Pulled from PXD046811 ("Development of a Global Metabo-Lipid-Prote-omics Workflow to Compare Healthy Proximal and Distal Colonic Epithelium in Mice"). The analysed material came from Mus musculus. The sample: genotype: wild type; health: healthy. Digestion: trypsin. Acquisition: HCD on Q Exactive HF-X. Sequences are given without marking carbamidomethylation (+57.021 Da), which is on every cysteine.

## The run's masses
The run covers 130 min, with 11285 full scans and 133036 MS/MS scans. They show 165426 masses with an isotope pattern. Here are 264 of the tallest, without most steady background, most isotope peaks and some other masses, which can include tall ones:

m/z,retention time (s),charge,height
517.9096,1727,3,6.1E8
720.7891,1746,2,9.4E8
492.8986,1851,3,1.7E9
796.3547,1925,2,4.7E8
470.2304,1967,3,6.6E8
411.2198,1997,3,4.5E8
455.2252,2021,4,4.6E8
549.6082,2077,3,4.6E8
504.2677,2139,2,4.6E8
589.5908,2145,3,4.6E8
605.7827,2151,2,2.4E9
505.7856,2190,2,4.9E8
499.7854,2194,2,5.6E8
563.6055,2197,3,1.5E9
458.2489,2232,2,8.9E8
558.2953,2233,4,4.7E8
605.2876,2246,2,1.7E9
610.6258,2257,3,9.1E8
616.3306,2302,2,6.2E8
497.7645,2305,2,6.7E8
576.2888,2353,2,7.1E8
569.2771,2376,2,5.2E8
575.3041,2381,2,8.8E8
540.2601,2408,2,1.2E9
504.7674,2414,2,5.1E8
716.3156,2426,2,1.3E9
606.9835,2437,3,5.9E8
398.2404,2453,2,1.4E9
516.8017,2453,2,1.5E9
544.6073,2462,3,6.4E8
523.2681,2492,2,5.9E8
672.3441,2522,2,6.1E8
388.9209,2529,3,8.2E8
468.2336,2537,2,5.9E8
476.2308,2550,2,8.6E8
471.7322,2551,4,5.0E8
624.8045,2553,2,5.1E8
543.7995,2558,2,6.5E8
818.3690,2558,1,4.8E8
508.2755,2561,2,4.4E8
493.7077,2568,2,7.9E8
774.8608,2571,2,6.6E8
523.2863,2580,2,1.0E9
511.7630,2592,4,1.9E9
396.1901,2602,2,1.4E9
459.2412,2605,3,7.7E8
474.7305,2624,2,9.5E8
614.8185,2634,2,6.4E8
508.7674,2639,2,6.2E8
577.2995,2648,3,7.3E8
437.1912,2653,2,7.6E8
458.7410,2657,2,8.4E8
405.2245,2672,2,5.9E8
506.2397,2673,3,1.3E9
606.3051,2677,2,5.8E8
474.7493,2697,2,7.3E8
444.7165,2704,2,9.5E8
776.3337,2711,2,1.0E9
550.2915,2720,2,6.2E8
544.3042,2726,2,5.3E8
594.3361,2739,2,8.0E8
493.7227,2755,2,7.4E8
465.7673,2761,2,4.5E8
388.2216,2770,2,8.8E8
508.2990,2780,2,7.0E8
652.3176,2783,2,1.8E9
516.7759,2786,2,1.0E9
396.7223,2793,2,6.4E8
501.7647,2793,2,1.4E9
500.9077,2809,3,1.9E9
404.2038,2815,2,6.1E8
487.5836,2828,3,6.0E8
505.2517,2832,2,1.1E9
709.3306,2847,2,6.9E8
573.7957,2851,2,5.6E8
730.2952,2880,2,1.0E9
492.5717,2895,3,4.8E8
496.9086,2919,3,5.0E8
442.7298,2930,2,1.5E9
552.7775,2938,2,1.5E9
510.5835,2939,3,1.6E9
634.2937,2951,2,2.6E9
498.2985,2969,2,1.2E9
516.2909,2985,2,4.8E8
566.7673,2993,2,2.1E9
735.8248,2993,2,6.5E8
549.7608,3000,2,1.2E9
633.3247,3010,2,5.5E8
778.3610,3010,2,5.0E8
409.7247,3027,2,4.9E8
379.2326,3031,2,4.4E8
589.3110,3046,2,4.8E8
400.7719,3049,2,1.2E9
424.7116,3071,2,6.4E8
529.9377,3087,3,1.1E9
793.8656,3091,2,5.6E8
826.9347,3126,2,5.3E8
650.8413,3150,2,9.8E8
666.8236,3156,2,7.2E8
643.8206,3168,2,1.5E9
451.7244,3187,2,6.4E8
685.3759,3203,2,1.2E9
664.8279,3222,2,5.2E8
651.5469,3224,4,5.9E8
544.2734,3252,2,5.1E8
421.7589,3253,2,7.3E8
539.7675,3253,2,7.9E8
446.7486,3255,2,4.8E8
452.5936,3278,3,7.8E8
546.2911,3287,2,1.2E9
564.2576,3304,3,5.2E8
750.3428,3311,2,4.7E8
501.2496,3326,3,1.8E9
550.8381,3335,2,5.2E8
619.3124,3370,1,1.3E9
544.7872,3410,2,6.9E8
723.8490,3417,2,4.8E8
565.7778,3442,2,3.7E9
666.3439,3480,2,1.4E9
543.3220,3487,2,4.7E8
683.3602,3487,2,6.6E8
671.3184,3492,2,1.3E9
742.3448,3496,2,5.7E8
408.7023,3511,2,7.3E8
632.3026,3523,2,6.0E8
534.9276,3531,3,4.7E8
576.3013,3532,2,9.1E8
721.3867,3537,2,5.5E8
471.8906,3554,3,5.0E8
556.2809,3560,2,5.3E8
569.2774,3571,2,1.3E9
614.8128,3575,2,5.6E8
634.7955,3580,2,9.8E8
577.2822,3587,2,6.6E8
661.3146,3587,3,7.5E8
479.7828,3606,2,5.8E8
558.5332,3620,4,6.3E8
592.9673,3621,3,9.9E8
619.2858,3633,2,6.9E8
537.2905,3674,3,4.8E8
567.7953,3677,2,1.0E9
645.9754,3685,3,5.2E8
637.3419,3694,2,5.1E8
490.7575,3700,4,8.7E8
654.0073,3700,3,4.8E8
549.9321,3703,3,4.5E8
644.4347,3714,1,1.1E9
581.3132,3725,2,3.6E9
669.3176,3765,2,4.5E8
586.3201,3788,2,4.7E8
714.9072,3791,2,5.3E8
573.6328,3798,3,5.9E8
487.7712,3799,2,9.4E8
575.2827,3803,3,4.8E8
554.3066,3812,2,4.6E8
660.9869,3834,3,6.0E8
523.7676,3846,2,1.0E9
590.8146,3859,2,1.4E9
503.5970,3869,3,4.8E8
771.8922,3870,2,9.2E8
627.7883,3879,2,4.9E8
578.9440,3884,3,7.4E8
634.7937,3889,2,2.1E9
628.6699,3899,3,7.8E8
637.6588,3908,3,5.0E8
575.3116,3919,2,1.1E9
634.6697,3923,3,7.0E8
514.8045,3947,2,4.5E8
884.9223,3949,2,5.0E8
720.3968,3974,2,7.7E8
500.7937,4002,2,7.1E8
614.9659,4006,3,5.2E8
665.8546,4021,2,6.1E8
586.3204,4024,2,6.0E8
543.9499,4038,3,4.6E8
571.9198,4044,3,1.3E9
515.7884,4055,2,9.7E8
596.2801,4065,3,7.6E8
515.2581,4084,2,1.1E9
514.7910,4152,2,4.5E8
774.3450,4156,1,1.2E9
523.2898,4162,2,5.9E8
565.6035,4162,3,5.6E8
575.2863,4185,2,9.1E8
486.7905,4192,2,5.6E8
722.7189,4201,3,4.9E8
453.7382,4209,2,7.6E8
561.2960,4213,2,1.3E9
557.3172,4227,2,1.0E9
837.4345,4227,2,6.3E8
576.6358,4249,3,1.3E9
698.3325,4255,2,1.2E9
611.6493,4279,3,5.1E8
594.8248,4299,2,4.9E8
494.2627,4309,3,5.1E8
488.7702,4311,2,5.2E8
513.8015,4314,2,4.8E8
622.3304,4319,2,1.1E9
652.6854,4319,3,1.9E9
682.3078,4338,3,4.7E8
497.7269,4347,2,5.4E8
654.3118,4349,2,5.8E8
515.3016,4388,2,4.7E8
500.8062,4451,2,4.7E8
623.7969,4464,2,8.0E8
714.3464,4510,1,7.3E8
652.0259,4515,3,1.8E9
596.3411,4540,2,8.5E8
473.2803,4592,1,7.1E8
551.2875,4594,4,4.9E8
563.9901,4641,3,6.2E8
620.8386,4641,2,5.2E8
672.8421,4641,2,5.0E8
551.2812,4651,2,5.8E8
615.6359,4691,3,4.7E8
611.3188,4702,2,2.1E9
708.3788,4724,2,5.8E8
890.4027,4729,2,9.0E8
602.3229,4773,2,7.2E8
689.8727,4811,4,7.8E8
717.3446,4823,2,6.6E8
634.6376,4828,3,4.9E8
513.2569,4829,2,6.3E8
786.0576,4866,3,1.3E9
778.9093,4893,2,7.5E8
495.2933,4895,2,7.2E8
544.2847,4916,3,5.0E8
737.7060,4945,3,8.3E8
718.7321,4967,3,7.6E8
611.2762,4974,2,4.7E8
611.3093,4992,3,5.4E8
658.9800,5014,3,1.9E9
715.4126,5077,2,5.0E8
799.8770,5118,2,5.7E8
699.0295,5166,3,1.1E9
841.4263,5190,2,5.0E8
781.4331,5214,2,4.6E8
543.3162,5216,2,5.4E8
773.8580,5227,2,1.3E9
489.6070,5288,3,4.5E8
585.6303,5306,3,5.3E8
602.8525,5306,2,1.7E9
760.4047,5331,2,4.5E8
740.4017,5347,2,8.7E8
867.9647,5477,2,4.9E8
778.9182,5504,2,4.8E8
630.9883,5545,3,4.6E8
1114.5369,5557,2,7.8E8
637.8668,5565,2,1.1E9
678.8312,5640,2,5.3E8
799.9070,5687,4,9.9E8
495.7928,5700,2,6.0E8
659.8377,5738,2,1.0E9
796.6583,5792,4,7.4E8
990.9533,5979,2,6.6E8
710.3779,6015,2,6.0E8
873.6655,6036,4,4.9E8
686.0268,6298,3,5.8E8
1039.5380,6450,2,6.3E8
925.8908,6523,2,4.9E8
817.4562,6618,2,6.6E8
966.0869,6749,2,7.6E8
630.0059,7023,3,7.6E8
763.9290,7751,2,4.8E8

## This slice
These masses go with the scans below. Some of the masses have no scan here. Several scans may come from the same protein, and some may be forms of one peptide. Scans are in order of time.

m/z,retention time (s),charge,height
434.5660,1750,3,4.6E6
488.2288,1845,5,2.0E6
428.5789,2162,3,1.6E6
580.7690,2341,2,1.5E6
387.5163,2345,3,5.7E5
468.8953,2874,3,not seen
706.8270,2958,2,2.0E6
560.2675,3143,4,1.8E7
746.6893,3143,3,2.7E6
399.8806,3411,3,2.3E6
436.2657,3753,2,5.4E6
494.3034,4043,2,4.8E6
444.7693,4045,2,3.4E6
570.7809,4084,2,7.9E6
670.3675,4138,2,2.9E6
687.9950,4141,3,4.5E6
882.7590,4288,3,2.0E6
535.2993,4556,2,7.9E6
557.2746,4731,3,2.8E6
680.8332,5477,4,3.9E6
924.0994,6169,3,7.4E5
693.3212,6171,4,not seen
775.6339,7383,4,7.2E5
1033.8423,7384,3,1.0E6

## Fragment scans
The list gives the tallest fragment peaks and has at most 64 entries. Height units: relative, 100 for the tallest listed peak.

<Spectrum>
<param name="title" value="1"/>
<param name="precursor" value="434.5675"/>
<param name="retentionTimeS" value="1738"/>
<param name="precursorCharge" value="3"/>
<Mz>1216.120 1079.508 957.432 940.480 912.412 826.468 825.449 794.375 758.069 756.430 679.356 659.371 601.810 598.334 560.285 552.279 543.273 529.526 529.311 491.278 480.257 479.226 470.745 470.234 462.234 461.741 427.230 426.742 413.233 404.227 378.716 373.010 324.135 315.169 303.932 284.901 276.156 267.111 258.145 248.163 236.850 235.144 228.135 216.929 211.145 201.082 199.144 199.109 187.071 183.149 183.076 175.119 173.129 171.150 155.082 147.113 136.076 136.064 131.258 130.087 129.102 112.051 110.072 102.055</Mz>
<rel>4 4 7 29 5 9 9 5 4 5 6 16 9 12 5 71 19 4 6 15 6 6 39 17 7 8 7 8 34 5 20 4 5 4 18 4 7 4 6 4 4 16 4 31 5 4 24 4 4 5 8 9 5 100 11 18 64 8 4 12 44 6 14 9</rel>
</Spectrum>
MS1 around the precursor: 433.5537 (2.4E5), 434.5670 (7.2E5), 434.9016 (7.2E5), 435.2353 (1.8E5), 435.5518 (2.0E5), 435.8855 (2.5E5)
Fragment annotation: 102.055: E immonium | 110.072: H immonium | 129.102: y1-H2O | 130.087: y1-NH3 | 136.076: Y immonium | 147.113: y1 | 171.150: a2 | 199.144: b2 | 228.135: internal GGI | 258.145: y2-H2O | 267.111: internal HE | 276.156: y2 | 404.227: y8-H2O 2+ | 413.233: y8 2+ | 461.741: y9-H2O 2+ | 462.234: y9-NH3 2+ | 470.234: y4 | 470.745: y9 2+ | 543.273: y10-H2O 2+ | 552.279: y10 2+ | 598.334: y5 | 601.810: y11 2+ | 825.449: y8 | 940.480: y9
Match: VVYN[+0.9840]GGIKGHEK [99%]
Protein: Arsenite methyltransferase (As3mt, Q91WU5)

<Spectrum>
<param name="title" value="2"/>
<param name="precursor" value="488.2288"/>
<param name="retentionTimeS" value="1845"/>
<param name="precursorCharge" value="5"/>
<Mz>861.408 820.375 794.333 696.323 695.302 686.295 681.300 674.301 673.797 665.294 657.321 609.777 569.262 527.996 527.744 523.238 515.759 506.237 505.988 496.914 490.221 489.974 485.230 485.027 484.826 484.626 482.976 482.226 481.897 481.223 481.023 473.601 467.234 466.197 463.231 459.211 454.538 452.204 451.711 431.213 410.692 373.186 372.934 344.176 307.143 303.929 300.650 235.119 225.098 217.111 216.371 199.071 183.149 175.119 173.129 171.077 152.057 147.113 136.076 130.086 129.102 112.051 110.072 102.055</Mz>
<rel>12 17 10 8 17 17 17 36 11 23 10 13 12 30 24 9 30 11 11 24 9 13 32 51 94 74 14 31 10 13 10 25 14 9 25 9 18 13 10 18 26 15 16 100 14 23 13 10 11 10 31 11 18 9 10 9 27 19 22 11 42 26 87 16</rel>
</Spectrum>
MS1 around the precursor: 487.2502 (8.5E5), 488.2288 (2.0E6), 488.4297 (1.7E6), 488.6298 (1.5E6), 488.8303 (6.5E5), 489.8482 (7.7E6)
Fragment annotation: 102.055: a1 | 110.072: H immonium | 129.102: y1-H2O | 130.086: y1-NH3 | 136.076: Y immonium | 147.113: y1 | 199.071: b2-H2O | 225.098: internal SH | 235.119: internal HP | 300.650: y5 2+ | 307.143: y2 | 344.176: y9 3+ | 410.692: y7 2+ | 459.211: internal HPHS | 463.231: y4 | 466.197: b8-H2O 2+ | 467.234: y8 2+ | 484.626: precursor-H2O 5+ | 484.826: precursor-NH3 5+ | 485.027: precursor-NH3 5+ M+1 | 485.230: precursor-NH3 5+ M+2 | 496.914: y13 3+ | 515.759: y9 2+ | 657.321: y6 | 665.294: b6-H2O | 674.301: y17 3+ | 695.302: b12-H2O 2+ | 794.333: b7-H2O | 820.375: y7
Match: ESLSHEEHPHSHPLYGHGVCK [99%]
Protein: Forkhead box protein P1 (Foxp1, P58462)

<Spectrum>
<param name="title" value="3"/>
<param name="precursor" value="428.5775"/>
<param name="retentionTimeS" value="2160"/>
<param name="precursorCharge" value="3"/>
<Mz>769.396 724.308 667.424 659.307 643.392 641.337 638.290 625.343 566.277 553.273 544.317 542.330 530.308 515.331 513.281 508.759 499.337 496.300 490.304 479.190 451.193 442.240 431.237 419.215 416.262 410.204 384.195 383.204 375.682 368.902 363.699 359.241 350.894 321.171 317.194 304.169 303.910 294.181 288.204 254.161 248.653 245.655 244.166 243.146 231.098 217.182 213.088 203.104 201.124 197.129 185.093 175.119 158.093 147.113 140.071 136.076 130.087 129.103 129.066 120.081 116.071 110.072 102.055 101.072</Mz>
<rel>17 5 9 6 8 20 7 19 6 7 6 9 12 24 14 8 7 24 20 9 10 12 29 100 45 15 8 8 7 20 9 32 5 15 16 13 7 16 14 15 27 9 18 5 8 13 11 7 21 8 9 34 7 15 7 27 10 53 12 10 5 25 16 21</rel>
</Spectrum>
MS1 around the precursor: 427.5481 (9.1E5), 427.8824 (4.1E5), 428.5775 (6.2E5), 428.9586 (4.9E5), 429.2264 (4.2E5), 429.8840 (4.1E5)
Fragment annotation: 101.072: Q immonium | 158.093: y1-NH3 | 175.119: y1 | 317.194: y3 | 321.171: b6 2+ | 416.262: y4 | 442.240: b4 | 513.281: b5 | 515.331: y5 | 641.337: b6 | 643.392: y6 | 769.396: b7
Match: LRGDAQQVVAAR [99%]
Protein: Kinase (Itpkb, B2RXC2)

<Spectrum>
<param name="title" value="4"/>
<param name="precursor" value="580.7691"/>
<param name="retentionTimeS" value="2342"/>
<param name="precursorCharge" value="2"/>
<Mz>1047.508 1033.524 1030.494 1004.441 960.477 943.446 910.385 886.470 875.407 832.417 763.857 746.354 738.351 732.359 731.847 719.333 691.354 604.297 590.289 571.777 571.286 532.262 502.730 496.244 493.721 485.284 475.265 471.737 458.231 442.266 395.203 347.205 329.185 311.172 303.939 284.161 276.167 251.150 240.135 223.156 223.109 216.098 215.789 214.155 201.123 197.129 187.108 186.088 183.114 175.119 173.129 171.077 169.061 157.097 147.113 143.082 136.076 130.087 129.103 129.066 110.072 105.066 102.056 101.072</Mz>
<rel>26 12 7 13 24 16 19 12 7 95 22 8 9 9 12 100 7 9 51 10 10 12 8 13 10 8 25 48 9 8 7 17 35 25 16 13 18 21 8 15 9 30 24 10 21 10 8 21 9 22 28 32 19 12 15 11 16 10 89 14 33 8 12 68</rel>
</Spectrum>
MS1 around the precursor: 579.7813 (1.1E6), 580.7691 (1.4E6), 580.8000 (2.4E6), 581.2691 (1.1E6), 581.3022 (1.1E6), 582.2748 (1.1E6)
Fragment annotation: 102.056: E immonium | 110.072: H immonium | 129.103: a2 | 136.076: Y immonium | 157.097: b2 | 175.119: y1 | 395.203: y3 | 493.721: b9 2+ | 502.730: y8 2+ | 532.262: y4 | 746.354: y6 | 875.407: y7 | 1004.441: y8
Match: GVEEDVHYGR [99%]
Protein: Kinase (Itpkb, B2RXC2)
Looks chimeric with: LSQLEDQATR (2+, m/z 580.80): 201.123: b2 | 276.167: y2 | 347.205: y3 | 442.266: b4 | 475.265: y4 | 590.289: y5 | 719.333: y6 | 832.417: y7 | 960.477: y8 | 1047.508: y9

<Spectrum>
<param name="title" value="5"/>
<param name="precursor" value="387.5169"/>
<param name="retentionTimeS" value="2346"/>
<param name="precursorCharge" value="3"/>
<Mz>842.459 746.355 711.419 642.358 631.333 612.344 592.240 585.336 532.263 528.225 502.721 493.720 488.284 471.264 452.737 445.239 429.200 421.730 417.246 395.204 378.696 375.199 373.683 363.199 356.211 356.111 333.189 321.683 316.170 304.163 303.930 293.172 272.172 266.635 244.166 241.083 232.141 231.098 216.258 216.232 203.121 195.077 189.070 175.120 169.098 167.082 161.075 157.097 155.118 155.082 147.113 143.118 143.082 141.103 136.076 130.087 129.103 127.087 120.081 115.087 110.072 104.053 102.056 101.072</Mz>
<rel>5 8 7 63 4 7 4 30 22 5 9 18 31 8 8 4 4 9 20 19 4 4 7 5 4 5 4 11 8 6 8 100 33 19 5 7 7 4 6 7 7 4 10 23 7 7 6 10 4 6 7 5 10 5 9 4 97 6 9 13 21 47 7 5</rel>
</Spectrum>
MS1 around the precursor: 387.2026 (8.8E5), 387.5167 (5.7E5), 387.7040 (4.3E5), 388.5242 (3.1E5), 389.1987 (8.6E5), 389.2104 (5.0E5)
The same neutral mass as scan 4, at another charge and at about the same time. Shared peaks include scan 4's b2, b9 2+, y1, y3, y4, y6 and y8 2+.
Fragment annotation: 102.056: E immonium | 110.072: H immonium | 129.103: a2 | 136.076: Y immonium | 157.097: b2 | 175.120: y1 | 232.141: y2 | 266.635: y4 2+ | 316.170: y5 2+ | 373.683: y6 2+ | 395.204: y3 | 429.200: y7-H2O 2+ | 493.720: b9 2+ | 502.721: y8 2+ | 532.263: y4 | 631.333: y5 | 746.355: y6
Match: GVEEDVHYGR [99%]
Protein: Kinase (Itpkb, B2RXC2)
Looks chimeric with: MGPAIER (2+, m/z 387.20): 189.070: b2 | 304.163: y2 | 417.246: y3 | 488.284: y4 | 585.336: y5 | 642.358: y6

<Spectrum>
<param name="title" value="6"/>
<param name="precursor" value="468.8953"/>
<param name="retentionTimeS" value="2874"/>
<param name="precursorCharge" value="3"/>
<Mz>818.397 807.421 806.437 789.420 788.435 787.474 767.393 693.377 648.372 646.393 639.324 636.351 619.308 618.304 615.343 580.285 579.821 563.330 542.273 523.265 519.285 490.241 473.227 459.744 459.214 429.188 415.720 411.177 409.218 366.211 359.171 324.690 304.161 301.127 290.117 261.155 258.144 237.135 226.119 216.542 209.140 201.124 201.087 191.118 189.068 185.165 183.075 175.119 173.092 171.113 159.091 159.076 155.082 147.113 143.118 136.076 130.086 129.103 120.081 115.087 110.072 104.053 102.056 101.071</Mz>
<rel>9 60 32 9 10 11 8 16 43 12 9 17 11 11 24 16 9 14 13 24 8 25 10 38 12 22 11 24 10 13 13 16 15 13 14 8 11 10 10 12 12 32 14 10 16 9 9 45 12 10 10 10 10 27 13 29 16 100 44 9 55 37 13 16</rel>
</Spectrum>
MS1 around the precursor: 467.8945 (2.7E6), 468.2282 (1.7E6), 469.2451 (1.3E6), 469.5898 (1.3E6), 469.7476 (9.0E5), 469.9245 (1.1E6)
Fragment annotation: 101.071: a1 | 104.053: M immonium | 110.072: H immonium | 136.076: Y immonium | 175.119: y1 | 359.171: y5 2+ | 415.720: y6 2+ | 473.227: y7 2+ | 580.285: y4
Match: QTMVDLHNQYR [80%]; other [20%]
Protein: Peptidase inhibitor 16 (Pi16, Q9ET66), if the peptide is right
Looks chimeric with: HYQINQQWER (3+, m/z 467.89): 304.161: y2 | 429.188: b3 | 490.241: y3 | 542.273: b4 | 618.304: y4

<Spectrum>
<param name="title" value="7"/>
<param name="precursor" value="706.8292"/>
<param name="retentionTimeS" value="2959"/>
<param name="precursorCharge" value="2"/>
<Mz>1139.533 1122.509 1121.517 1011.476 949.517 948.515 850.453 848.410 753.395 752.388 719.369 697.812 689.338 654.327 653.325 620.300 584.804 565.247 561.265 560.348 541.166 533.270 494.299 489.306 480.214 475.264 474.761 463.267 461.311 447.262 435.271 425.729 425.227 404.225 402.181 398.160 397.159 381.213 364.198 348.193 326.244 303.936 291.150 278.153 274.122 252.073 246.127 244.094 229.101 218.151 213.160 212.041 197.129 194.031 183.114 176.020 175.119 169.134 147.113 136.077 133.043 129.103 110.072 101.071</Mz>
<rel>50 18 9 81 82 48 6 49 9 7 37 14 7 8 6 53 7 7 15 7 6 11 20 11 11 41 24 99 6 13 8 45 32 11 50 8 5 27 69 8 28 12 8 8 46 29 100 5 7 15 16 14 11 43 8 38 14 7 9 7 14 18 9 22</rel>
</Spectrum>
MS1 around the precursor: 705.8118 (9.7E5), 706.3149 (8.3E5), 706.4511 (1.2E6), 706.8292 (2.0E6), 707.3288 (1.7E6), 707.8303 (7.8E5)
Fragment annotation: 101.071: Q immonium | 133.043: a1 | 136.077: Y immonium | 175.119: y1 | 246.127: a2 | 274.122: b2 | 402.181: b3 | 404.225: y3 | 533.270: y4 | 561.265: y9-H2O 2+ | 565.247: b4 | 620.300: y5 | 719.369: y6 | 848.410: y7 | 1011.476: y8 | 1121.517: y9-H2O | 1122.509: y9-NH3 | 1139.533: y9
Match: CLQYEVSEQTR [99%]
Protein: Gasdermin-C3 (Gsdmc3, Q8CB12)

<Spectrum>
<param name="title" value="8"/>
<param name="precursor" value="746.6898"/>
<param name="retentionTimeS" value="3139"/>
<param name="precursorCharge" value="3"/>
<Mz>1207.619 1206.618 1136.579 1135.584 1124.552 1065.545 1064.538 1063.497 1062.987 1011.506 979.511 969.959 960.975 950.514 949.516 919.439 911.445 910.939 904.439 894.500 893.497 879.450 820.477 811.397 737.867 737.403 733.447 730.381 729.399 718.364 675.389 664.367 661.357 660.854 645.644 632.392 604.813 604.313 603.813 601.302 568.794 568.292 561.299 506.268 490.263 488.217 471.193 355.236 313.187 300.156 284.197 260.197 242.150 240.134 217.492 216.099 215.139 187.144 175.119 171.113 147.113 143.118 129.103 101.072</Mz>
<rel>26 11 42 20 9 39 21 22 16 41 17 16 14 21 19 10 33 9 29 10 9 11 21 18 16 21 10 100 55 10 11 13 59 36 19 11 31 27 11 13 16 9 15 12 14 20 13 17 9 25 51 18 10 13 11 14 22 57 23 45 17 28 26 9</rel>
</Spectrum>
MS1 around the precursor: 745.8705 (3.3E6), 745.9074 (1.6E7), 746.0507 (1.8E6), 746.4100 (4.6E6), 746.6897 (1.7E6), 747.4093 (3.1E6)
Fragment annotation: 101.072: Q immonium | 129.103: y1-H2O | 143.118: a2 | 147.113: y1 | 171.113: b2 | 300.156: b3 | 664.367: y5 | 811.397: y14 2+ | 904.439: y15 2+ | 969.959: y16 2+ | 1062.987: y18 2+ | 1063.497: y18 2+ M+1
Match: LGEMWNNTAADDKQPYEKK [90%]
Protein: High mobility group protein B1 (Hmgb1, P63158)

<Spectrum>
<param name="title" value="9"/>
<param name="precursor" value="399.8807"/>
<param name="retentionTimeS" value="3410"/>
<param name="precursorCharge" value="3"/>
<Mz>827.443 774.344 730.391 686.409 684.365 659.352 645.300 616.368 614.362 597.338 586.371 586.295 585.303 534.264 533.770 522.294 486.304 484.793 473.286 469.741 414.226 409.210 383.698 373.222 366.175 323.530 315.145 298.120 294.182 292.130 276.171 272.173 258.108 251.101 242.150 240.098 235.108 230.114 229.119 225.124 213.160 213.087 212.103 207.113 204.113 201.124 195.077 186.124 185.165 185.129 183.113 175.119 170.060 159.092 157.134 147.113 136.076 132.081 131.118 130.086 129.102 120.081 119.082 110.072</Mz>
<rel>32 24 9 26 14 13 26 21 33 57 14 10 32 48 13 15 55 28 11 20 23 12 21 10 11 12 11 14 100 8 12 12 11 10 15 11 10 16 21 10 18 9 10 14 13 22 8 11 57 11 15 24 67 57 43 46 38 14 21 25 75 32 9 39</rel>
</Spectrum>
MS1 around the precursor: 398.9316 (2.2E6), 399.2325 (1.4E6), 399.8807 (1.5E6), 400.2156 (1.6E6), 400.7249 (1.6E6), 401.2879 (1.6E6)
Fragment annotation: 110.072: H immonium | 120.081: F immonium | 129.102: y1-H2O | 130.086: y1-NH3 | 147.113: y1 | 225.124: b2-NH3 | 242.150: b2 | 276.171: y2-H2O | 294.182: y2 | 366.175: internal HLD | 409.210: y3 | 414.226: y7 2+ | 469.741: y8-H2O 2+ | 522.294: y4 | 533.770: y9-H2O 2+ | 534.264: y9-NH3 2+ | 659.352: y5 | 730.391: y6 | 827.443: y7
Match: IQEPAHLDFK [99%]
Protein: Gasdermin-C3 (Gsdmc3, Q8CB12)

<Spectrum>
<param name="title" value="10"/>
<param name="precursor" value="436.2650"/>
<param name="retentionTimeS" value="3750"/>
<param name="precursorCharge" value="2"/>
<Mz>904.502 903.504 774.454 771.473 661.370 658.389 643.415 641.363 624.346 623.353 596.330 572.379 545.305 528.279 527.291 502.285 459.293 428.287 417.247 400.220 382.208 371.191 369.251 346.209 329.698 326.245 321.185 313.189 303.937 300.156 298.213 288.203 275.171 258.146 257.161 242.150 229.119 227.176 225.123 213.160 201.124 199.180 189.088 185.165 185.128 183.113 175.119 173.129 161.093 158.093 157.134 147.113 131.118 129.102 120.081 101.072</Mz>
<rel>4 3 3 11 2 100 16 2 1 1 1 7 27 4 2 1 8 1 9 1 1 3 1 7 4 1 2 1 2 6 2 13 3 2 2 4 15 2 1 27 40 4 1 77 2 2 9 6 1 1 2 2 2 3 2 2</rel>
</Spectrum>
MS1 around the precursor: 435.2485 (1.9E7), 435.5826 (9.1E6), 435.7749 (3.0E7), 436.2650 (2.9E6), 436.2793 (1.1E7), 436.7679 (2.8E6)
Fragment annotation: 101.072: Q immonium | 129.102: y1-H2O | 147.113: y1 | 201.124: a2 | 229.119: b2 | 257.161: y2-H2O | 258.146: y2-NH3 | 275.171: y2 | 298.213: internal LAI | 300.156: b3 | 313.189: internal IAQ | 346.209: y3 | 369.251: internal AIIA | 459.293: y4 | 572.379: y5 | 643.415: y6
Match: DLAIIAQK [99%]
Protein: Arsenite methyltransferase (As3mt, Q91WU5)
Looks chimeric with: VILQELR (2+, m/z 435.77): 175.119: y1 | 213.160: b2 | 288.203: y2 | 326.245: b3 | 417.247: y3 | 545.305: y4 | 658.389: y5 | 771.473: y6

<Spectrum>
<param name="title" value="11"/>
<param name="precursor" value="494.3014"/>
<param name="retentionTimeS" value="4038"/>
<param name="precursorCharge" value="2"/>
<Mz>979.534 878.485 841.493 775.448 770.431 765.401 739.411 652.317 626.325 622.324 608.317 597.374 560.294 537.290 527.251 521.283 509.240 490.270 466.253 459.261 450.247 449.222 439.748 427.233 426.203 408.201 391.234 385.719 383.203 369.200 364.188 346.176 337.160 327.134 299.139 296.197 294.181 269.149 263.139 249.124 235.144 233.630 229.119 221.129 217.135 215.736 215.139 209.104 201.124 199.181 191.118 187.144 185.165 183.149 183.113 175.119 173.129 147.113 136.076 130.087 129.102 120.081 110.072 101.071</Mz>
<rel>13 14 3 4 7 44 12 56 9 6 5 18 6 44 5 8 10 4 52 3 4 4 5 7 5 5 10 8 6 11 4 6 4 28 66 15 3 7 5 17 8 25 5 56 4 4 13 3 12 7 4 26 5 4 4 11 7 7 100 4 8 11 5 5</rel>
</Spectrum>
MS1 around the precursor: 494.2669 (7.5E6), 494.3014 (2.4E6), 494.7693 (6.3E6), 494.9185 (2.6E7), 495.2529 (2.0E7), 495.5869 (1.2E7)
Fragment annotation: 120.081: F immonium | 129.102: y1-H2O | 130.087: y1-NH3 | 147.113: y1 | 185.165: a2 | 294.181: y2 | 391.234: y3 | 597.374: b5 | 775.448: y6 | 841.493: b7
Match: VLIRDPFK [90%]
Protein: Arsenite methyltransferase (As3mt, Q91WU5)

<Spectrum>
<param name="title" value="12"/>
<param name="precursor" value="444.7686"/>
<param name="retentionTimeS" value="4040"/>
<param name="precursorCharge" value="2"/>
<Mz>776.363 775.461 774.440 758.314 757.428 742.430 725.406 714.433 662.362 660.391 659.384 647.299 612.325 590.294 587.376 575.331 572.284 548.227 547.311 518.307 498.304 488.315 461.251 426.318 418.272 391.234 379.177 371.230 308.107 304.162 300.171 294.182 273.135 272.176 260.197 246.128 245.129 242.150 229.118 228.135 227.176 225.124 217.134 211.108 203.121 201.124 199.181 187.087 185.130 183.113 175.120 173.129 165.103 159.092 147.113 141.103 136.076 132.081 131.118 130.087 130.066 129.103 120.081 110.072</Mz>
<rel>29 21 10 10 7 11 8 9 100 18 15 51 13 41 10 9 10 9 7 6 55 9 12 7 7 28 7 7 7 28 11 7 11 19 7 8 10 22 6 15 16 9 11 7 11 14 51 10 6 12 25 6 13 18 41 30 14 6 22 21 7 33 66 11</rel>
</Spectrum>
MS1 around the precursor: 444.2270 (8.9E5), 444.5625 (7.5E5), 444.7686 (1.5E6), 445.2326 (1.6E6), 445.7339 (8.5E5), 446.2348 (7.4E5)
Against scan 11, the neutral mass is about 99.07 Da lighter. The two peak together, so the shorter may have broken off the longer in the ion source. Recurring here: scan 11's y1, y2 and y3. Shifted by that mass: that scan's b5 to 498.304 (b4 here), b7 to 742.430 (b6 here).
Fragment annotation: 120.081: F immonium | 129.103: y1-H2O | 130.087: y1-NH3 | 147.113: y1 | 199.181: a2 | 227.176: b2 | 294.182: y2 | 391.234: y3 | 498.304: b4 | 662.362: y5 | 714.433: a6 | 725.406: b6-NH3 | 742.430: b6
Match: LIRDPFK [95%]
Protein: Arsenite methyltransferase (As3mt, Q91WU5)

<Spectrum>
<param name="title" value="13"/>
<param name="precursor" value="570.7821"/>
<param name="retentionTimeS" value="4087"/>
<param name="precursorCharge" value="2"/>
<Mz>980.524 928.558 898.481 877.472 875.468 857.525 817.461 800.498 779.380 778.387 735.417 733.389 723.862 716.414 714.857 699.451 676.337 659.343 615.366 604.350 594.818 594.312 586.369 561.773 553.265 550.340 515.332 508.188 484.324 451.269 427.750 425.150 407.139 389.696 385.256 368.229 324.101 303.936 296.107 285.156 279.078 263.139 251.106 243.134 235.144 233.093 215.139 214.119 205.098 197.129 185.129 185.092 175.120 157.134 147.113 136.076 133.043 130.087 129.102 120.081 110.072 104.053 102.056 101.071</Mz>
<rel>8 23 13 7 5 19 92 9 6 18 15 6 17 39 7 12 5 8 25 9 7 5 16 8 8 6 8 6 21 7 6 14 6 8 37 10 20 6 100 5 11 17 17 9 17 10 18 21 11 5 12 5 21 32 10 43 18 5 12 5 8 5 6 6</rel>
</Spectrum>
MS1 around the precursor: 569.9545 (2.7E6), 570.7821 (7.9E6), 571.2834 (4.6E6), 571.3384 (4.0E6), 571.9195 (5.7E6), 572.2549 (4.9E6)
Fragment annotation: 104.053: M immonium | 133.043: a1 | 136.076: Y immonium | 175.120: y1 | 197.129: internal VP | 296.107: a2 | 324.101: b2 | 368.229: y3-NH3 | 385.256: y3 | 407.139: b3-H2O | 425.150: b3 | 484.324: y4 | 508.188: b4-H2O | 561.773: precursor-H2O 2+ | 615.366: y5 | 716.414: y6 | 817.461: y7 | 980.524: y8
Match: CYTTMVPLR [99%]
Protein: Immunoglobulin J chain (Jchain, P01592)
Looks chimeric with: VNAGTLAVLQR (2+, m/z 571.34): 214.119: b2 | 285.156: b3 | 515.332: y4 | 586.369: y5 | 699.451: y6 | 800.498: y7 | 857.525: y8 | 928.558: y9

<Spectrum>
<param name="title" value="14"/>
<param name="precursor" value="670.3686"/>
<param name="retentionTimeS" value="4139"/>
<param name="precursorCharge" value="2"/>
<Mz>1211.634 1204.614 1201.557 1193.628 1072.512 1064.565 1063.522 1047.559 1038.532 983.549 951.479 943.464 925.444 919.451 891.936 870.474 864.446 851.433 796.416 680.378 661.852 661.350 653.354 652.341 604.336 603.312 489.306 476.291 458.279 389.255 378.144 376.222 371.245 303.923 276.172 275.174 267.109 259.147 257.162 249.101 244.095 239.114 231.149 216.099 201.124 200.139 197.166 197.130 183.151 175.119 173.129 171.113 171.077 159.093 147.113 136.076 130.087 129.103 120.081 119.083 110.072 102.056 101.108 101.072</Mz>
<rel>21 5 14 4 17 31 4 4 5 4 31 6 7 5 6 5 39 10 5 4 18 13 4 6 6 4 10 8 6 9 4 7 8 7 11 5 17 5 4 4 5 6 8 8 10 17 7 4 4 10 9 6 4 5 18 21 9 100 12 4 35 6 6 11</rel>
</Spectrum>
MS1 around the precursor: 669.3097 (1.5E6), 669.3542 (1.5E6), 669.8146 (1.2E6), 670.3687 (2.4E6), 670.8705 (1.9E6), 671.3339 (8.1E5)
Fragment annotation: 101.072: Q immonium | 101.108: a1 | 120.081: F immonium | 129.103: y1-H2O | 130.087: y1-NH3 | 136.076: Y immonium | 147.113: y1 | 173.129: internal LS-CO | 201.124: internal LS | 257.162: y2-H2O | 259.147: b2-NH3 | 275.174: y2 | 276.172: b2 | 371.245: b3-H2O | 376.222: y3 | 389.255: b3 | 458.279: b4-H2O | 476.291: b4 | 489.306: y4 | 604.336: y5 | 661.852: precursor-NH3 2+ | 851.433: b7 | 864.446: y7 | 951.479: y8 | 1047.559: b9-H2O | 1064.565: y9 | 1193.628: b10 | 1211.634: y10
Match: KFLSPYDLTQK [99%]
Protein: Large ribosomal subunit protein uL16m (Mrpl16, Q99N93)

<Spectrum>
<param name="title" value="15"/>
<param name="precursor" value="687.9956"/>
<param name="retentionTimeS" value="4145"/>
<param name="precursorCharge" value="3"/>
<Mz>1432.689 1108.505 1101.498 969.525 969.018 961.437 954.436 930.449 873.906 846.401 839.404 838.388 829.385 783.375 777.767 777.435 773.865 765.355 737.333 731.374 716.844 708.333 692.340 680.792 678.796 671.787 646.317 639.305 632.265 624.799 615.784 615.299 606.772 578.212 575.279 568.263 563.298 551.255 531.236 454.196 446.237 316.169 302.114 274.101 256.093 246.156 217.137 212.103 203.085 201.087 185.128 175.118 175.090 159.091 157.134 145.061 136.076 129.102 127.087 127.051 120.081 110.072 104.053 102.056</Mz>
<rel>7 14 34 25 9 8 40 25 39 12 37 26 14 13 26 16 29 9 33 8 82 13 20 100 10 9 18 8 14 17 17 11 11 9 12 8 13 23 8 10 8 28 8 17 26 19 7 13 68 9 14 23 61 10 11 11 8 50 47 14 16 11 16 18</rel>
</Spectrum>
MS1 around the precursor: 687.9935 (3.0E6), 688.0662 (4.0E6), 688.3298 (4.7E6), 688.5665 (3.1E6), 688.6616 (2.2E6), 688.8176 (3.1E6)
Fragment annotation: 102.056: E immonium | 104.053: M immonium | 120.081: F immonium | 175.090: a2 | 203.085: b2 | 316.169: b3 | 446.237: y4 | 575.279: y5 | 708.333: y12-NH3 2+ | 716.844: y12 2+ | 731.374: y6 | 765.355: y13-NH3 2+ | 773.865: y13 2+ | 829.385: y7-NH3 | 838.388: y14 2+ | 846.401: y7 | 873.906: y15 2+ | 930.449: y16 2+ | 961.437: y8 | 1108.505: y9 | 1432.689: y12
Match: AMLAENPNLFDDRENKGQ [99%]
Protein: Proline-rich protein 15-like protein (Prr15l, Q8JZM2)

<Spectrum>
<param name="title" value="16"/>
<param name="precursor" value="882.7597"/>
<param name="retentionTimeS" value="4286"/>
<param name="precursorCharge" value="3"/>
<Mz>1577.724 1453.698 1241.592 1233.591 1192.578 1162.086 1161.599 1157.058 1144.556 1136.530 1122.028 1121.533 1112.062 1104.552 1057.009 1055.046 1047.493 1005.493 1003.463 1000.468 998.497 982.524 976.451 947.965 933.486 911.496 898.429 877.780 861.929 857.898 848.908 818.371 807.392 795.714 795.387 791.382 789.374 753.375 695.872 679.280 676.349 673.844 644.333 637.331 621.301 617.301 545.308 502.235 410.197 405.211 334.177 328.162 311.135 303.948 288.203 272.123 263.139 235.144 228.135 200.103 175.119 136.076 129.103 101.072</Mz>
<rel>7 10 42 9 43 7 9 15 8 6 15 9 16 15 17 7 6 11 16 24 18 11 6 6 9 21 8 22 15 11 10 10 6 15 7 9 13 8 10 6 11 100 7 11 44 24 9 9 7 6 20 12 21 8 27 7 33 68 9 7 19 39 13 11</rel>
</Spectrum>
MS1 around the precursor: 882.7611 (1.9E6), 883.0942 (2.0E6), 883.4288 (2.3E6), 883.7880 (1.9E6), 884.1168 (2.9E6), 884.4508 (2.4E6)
Fragment annotation: 136.076: Y immonium | 175.119: y1 | 235.144: a2 | 263.139: b2 | 272.123: internal AAE | 334.177: b3 | 405.211: b4 | 502.235: y9 2+ | 676.349: b13 2+ | 679.280: y6 | 789.374: y14 2+ | 795.387: y22 3+ | 795.714: y22 3+ M+1 | 848.908: y15-H2O 2+ | 857.898: y15 2+ | 861.929: b16-H2O 2+ | 1000.468: y18 2+ | 1003.463: y9 | 1057.009: y19 2+ | 1121.533: y20 2+ | 1122.028: y20 2+ M+1 | 1157.058: y21 2+ | 1192.578: y22 2+ | 1233.591: y23-NH3 2+ | 1577.724: y14
Match: YVAAELGLDHPGKEYPNICAGTDR [90%]
Protein: Uridine phosphorylase 1 (Upp1, P52624)

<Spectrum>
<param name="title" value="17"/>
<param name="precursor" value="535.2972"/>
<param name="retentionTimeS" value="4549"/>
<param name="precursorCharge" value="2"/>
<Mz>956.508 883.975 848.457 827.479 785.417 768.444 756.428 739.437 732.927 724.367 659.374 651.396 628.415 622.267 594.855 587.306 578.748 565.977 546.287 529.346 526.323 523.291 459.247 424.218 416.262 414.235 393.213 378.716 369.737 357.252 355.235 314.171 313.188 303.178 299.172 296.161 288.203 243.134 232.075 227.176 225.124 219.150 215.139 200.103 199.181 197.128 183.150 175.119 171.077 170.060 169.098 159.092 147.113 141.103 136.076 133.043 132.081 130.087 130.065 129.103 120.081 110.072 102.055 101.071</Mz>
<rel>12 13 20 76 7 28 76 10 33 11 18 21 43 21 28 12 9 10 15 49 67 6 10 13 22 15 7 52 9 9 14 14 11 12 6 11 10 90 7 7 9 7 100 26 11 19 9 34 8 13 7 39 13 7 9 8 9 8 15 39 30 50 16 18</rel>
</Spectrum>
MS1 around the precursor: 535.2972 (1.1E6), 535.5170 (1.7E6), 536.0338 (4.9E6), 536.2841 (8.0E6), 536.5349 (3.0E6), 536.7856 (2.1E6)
Fragment annotation: 102.055: E immonium | 175.119: y1 | 215.139: a2 | 225.124: b2-H2O | 243.134: b2 | 288.203: y2 | 296.161: b3-H2O | 314.171: b3 | 378.716: y6 2+ | 393.213: b4-H2O | 414.235: y7 2+ | 546.287: y4 | 659.374: y5 | 756.428: y6 | 956.508: y8
Match: LEAPLEELR [99%]
Protein: 26S proteasome non-ATPase regulatory subunit 5 (Psmd5, Q8BJY1)

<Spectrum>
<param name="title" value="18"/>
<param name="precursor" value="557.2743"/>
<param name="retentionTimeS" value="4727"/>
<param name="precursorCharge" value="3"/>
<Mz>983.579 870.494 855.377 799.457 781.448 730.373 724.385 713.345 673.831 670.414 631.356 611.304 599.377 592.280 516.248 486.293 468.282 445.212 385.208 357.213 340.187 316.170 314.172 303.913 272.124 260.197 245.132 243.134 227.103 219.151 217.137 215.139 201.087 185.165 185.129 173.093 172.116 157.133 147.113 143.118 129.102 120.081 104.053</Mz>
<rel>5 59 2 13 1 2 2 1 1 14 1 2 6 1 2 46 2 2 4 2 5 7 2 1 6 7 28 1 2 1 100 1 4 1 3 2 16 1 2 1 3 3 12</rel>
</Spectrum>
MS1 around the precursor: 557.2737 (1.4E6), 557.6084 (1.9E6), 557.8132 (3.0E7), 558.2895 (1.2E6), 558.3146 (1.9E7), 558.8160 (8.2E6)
Fragment annotation: 104.053: M immonium | 129.102: y1-H2O | 147.113: y1 | 217.137: a2 | 245.132: b2 | 592.280: y12 2+ | 713.345: y14 2+ | 855.377: y9
Match: MLELSQLGHMDGPGGK [90%]
Protein: Gasdermin-C3 (Gsdmc3, Q8CB12)
Looks chimeric with: MIAEAIPELK (2+, m/z 557.81): 260.197: y2 | 316.170: b3 | 445.212: b4 | 486.293: y4 | 516.248: b5 | 599.377: y5 | 670.414: y6 | 799.457: y7 | 870.494: y8 | 983.579: y9

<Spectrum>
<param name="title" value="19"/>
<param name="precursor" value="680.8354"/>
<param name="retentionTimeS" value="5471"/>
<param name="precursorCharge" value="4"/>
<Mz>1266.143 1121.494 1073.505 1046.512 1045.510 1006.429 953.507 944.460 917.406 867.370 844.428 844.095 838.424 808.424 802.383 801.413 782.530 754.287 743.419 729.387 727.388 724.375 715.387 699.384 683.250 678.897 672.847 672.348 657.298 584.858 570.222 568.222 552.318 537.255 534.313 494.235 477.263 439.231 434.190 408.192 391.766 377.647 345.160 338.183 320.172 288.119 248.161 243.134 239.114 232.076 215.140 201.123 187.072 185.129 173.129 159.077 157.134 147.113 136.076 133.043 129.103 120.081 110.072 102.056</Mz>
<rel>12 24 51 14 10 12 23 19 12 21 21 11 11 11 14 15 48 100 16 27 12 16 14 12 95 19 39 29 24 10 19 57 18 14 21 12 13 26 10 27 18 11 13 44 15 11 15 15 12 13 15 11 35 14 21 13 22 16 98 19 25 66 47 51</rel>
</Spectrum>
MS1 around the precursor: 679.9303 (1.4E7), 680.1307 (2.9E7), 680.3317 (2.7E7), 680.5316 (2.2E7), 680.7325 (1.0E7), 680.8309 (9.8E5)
Fragment annotation: 102.056: E immonium | 110.072: H immonium | 120.081: F immonium | 129.103: y1-H2O | 136.076: Y immonium | 147.113: y1 | 477.263: y8 2+ | 494.235: b5 | 657.298: b6 | 808.424: y14 2+ | 953.507: y8 | 1006.429: b9
Match: HGGELYFSDVYASLEVPEDIKSHK [90%]
Protein: Arsenite methyltransferase (As3mt, Q91WU5)
Looks chimeric with: SLHTLFGDKLCAIPNLRENYGELADCCTK (5+, m/z 679.93): 201.123: b2 | 248.161: y2 | 338.183: b3 | 408.192: y3 | 439.231: b4 | 552.318: b5 | 568.222: y4 | 683.250: y5 | 699.384: b6 | 754.287: y6 | 867.370: y7

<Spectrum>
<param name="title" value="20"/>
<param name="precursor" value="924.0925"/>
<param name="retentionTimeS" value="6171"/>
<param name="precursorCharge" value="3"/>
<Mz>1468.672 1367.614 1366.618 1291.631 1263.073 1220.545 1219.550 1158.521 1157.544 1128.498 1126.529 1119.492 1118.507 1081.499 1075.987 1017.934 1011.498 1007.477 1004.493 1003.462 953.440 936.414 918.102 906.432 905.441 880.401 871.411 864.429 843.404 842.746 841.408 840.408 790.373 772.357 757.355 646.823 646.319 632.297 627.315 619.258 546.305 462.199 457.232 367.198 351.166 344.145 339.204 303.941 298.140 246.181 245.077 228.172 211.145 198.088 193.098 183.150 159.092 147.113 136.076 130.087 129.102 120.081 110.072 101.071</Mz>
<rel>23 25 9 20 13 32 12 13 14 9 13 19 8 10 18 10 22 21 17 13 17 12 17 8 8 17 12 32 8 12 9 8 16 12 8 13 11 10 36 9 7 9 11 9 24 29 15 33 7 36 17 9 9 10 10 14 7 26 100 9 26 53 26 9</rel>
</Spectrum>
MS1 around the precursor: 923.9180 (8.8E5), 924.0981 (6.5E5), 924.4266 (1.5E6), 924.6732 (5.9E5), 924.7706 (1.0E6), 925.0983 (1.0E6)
Fragment annotation: 110.072: H immonium | 120.081: F immonium | 129.102: y1-H2O | 130.087: y1-NH3 | 136.076: Y immonium | 147.113: y1 | 228.172: y2-H2O | 245.077: b2 | 246.181: y2 | 344.145: b3 | 457.232: b4 | 619.258: internal PAMFGD | 632.297: y11 2+ | 757.355: b6 | 842.746: y22 3+ | 864.429: y8 | 880.401: b15 2+ | 918.102: precursor-H2O 3+ | 1007.477: y18 2+ | 1011.498: y9 | 1075.987: y19 2+ | 1126.529: y10 | 1157.544: y20 2+ | 1263.073: b22 2+
Match: EDVLYHFNLSTSTHDFPAMFGDVK [90%]
Protein: Uridine phosphorylase 1 (Upp1, P52624)
Looks chimeric with: ASGYTFTDYYMNWVK (2+, m/z 923.41): 546.305: y4 | 840.408: y6 | 1118.507: y8 | 1219.550: y9 | 1366.618: y10

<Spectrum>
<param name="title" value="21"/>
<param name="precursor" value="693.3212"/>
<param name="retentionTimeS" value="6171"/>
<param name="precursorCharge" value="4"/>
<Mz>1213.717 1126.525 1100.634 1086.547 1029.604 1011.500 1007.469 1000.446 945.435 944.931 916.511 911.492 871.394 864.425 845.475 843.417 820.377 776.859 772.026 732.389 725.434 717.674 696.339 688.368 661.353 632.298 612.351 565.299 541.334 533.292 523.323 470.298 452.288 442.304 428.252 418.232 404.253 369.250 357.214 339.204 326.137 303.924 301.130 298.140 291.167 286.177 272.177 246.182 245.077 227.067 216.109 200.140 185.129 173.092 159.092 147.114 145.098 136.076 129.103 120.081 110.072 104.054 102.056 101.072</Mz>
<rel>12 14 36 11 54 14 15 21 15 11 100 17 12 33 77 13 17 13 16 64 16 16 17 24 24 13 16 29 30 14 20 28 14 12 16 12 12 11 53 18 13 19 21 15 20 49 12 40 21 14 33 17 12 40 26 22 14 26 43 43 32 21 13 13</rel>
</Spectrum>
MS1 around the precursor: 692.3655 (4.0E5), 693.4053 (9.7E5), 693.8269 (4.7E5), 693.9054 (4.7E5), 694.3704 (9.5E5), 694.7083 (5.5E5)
The same neutral mass as scan 20, at another charge and at about the same time. Recurring here: that scan's b2, y1, y2, y8, y9, y10, y11 2+ and y18 2+.
Fragment annotation: 102.056: a1 | 104.054: M immonium | 110.072: H immonium | 120.081: F immonium | 129.103: y1-H2O | 136.076: Y immonium | 147.114: y1 | 227.067: b2-H2O | 245.077: b2 | 246.182: y2 | 326.137: b3-H2O | 418.232: y4 | 565.299: y5 | 632.298: y11 2+ | 696.339: y6 | 717.674: y19 3+ | 772.026: y20 3+ | 776.859: y14 2+ | 820.377: y15 2+ | 864.425: y8 | 871.394: b15-H2O 2+ | 944.931: b16-H2O 2+ | 945.435: b16-H2O 2+ M+1 | 1000.446: b8-H2O | 1007.469: y18 2+ | 1011.500: y9 | 1126.525: y10
Match: EDVLYHFNLSTSTHDFPAMFGDVK [90%]
Protein: Uridine phosphorylase 1 (Upp1, P52624)
Looks chimeric with: TALALAIAQELGSK (2+, m/z 693.41): 173.092: b2 | 286.177: b3 | 291.167: y3 | 357.214: b4 | 404.253: y4 | 470.298: b5 | 533.292: y5 | 541.334: b6 | 661.353: y6 | 732.389: y7 | 845.475: y8 | 916.511: y9 | 1100.634: y11 | 1213.717: y12

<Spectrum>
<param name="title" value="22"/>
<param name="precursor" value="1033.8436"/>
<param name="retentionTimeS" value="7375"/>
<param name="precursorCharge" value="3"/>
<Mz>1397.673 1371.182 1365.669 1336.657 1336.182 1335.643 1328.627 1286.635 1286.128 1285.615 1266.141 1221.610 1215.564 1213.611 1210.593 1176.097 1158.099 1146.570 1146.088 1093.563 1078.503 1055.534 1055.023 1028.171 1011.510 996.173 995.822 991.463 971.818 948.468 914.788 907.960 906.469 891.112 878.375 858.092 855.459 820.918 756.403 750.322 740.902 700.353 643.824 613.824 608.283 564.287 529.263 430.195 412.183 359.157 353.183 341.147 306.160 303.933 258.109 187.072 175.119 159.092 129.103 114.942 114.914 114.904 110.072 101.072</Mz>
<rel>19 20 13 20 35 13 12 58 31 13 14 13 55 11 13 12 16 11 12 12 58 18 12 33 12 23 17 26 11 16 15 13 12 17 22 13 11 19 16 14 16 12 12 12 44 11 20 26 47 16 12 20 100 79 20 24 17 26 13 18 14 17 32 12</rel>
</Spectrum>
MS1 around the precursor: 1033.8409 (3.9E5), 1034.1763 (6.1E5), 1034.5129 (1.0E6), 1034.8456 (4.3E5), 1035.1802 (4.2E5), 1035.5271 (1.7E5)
Fragment annotation: 101.072: Q immonium | 110.072: H immonium | 175.119: y1 | 187.072: b2 | 258.109: b3 | 306.160: y2 | 341.147: b4-H2O | 359.157: b4 | 412.183: b5-H2O | 430.195: b5 | 529.263: b6 | 608.283: y10 2+ | 750.322: y6 | 756.403: b14 2+ | 820.918: b15 2+ | 878.375: y7 | 907.960: y15 2+ | 971.818: y25 3+ | 991.463: y8 | 1011.510: b18 2+ | 1028.171: precursor-NH3 3+ | 1055.023: b19 2+ | 1078.503: y9 | 1215.564: y10 | 1221.610: y20 2+ | 1285.615: b12 | 1286.128: y21 2+ | 1286.635: y21 2+ M+1 | 1328.627: y11 | 1335.643: y22 2+ | 1371.182: y23 2+ | 1397.673: b25 2+
Match: DAATAVEQEKEILLEMIHSIQNSQDMR [99%]
Protein: BAG family molecular chaperone regulator 2 (Bag2, Q91YN9)

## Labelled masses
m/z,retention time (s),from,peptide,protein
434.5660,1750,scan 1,VVYN[+0.9840]GGIKGHEK,As3mt
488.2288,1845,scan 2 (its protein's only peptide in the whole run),ESLSHEEHPHSHPLYGHGVCK,Foxp1 (rests on one peptide)
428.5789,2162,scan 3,LRGDAQQVVAAR,Itpkb
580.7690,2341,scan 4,GVEEDVHYGR,Itpkb
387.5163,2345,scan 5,GVEEDVHYGR,Itpkb
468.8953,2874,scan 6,QTMVDLHNQYR (uncertain),"Pi16, if the peptide is right"
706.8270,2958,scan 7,CLQYEVSEQTR,Gsdmc3
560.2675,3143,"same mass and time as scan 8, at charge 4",LGEMWNNTAADDKQPYEKK,Hmgb1
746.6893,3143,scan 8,LGEMWNNTAADDKQPYEKK,Hmgb1
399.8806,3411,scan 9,IQEPAHLDFK,Gsdmc3
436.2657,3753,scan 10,DLAIIAQK,As3mt
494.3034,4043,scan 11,VLIRDPFK,As3mt
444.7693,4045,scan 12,LIRDPFK,As3mt
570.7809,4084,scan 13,CYTTMVPLR,Jchain
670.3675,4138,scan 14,KFLSPYDLTQK,Mrpl16
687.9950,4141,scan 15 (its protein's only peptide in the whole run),AMLAENPNLFDDRENKGQ,Prr15l (rests on one peptide)
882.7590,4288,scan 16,YVAAELGLDHPGKEYPNICAGTDR,Upp1
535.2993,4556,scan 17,LEAPLEELR,Psmd5
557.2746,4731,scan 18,MLELSQLGHMDGPGGK,Gsdmc3
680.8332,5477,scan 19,HGGELYFSDVYASLEVPEDIKSHK,As3mt
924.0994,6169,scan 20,EDVLYHFNLSTSTHDFPAMFGDVK,Upp1
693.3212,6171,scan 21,EDVLYHFNLSTSTHDFPAMFGDVK,Upp1
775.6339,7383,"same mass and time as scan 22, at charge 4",DAATAVEQEKEILLEMIHSIQNSQDMR,Bag2
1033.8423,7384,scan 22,DAATAVEQEKEILLEMIHSIQNSQDMR,Bag2

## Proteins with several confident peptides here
- Scans 1, 10, 11, 12 and 19: 5 peptides of Arsenite methyltransferase (As3mt, Q91WU5). These scans cover residues 178-201, 216-223, 274-285 and 342-349 of its 376 residues.
- Scans 3, 4 and 5: 2 peptides of Kinase (Itpkb, B2RXC2). These scans cover residues 111-122 and 457-466 of its 942 residues.
- Scans 7, 9 and 18: 3 peptides of Gasdermin-C3 (Gsdmc3, Q8CB12). These scans cover residues 265-285 and 320-335 of its 480 residues.
- Scans 16, 20 and 21: 2 peptides of Uridine phosphorylase 1 (Upp1, P52624). These scans cover residues 32-55 and 72-95 of its 311 residues.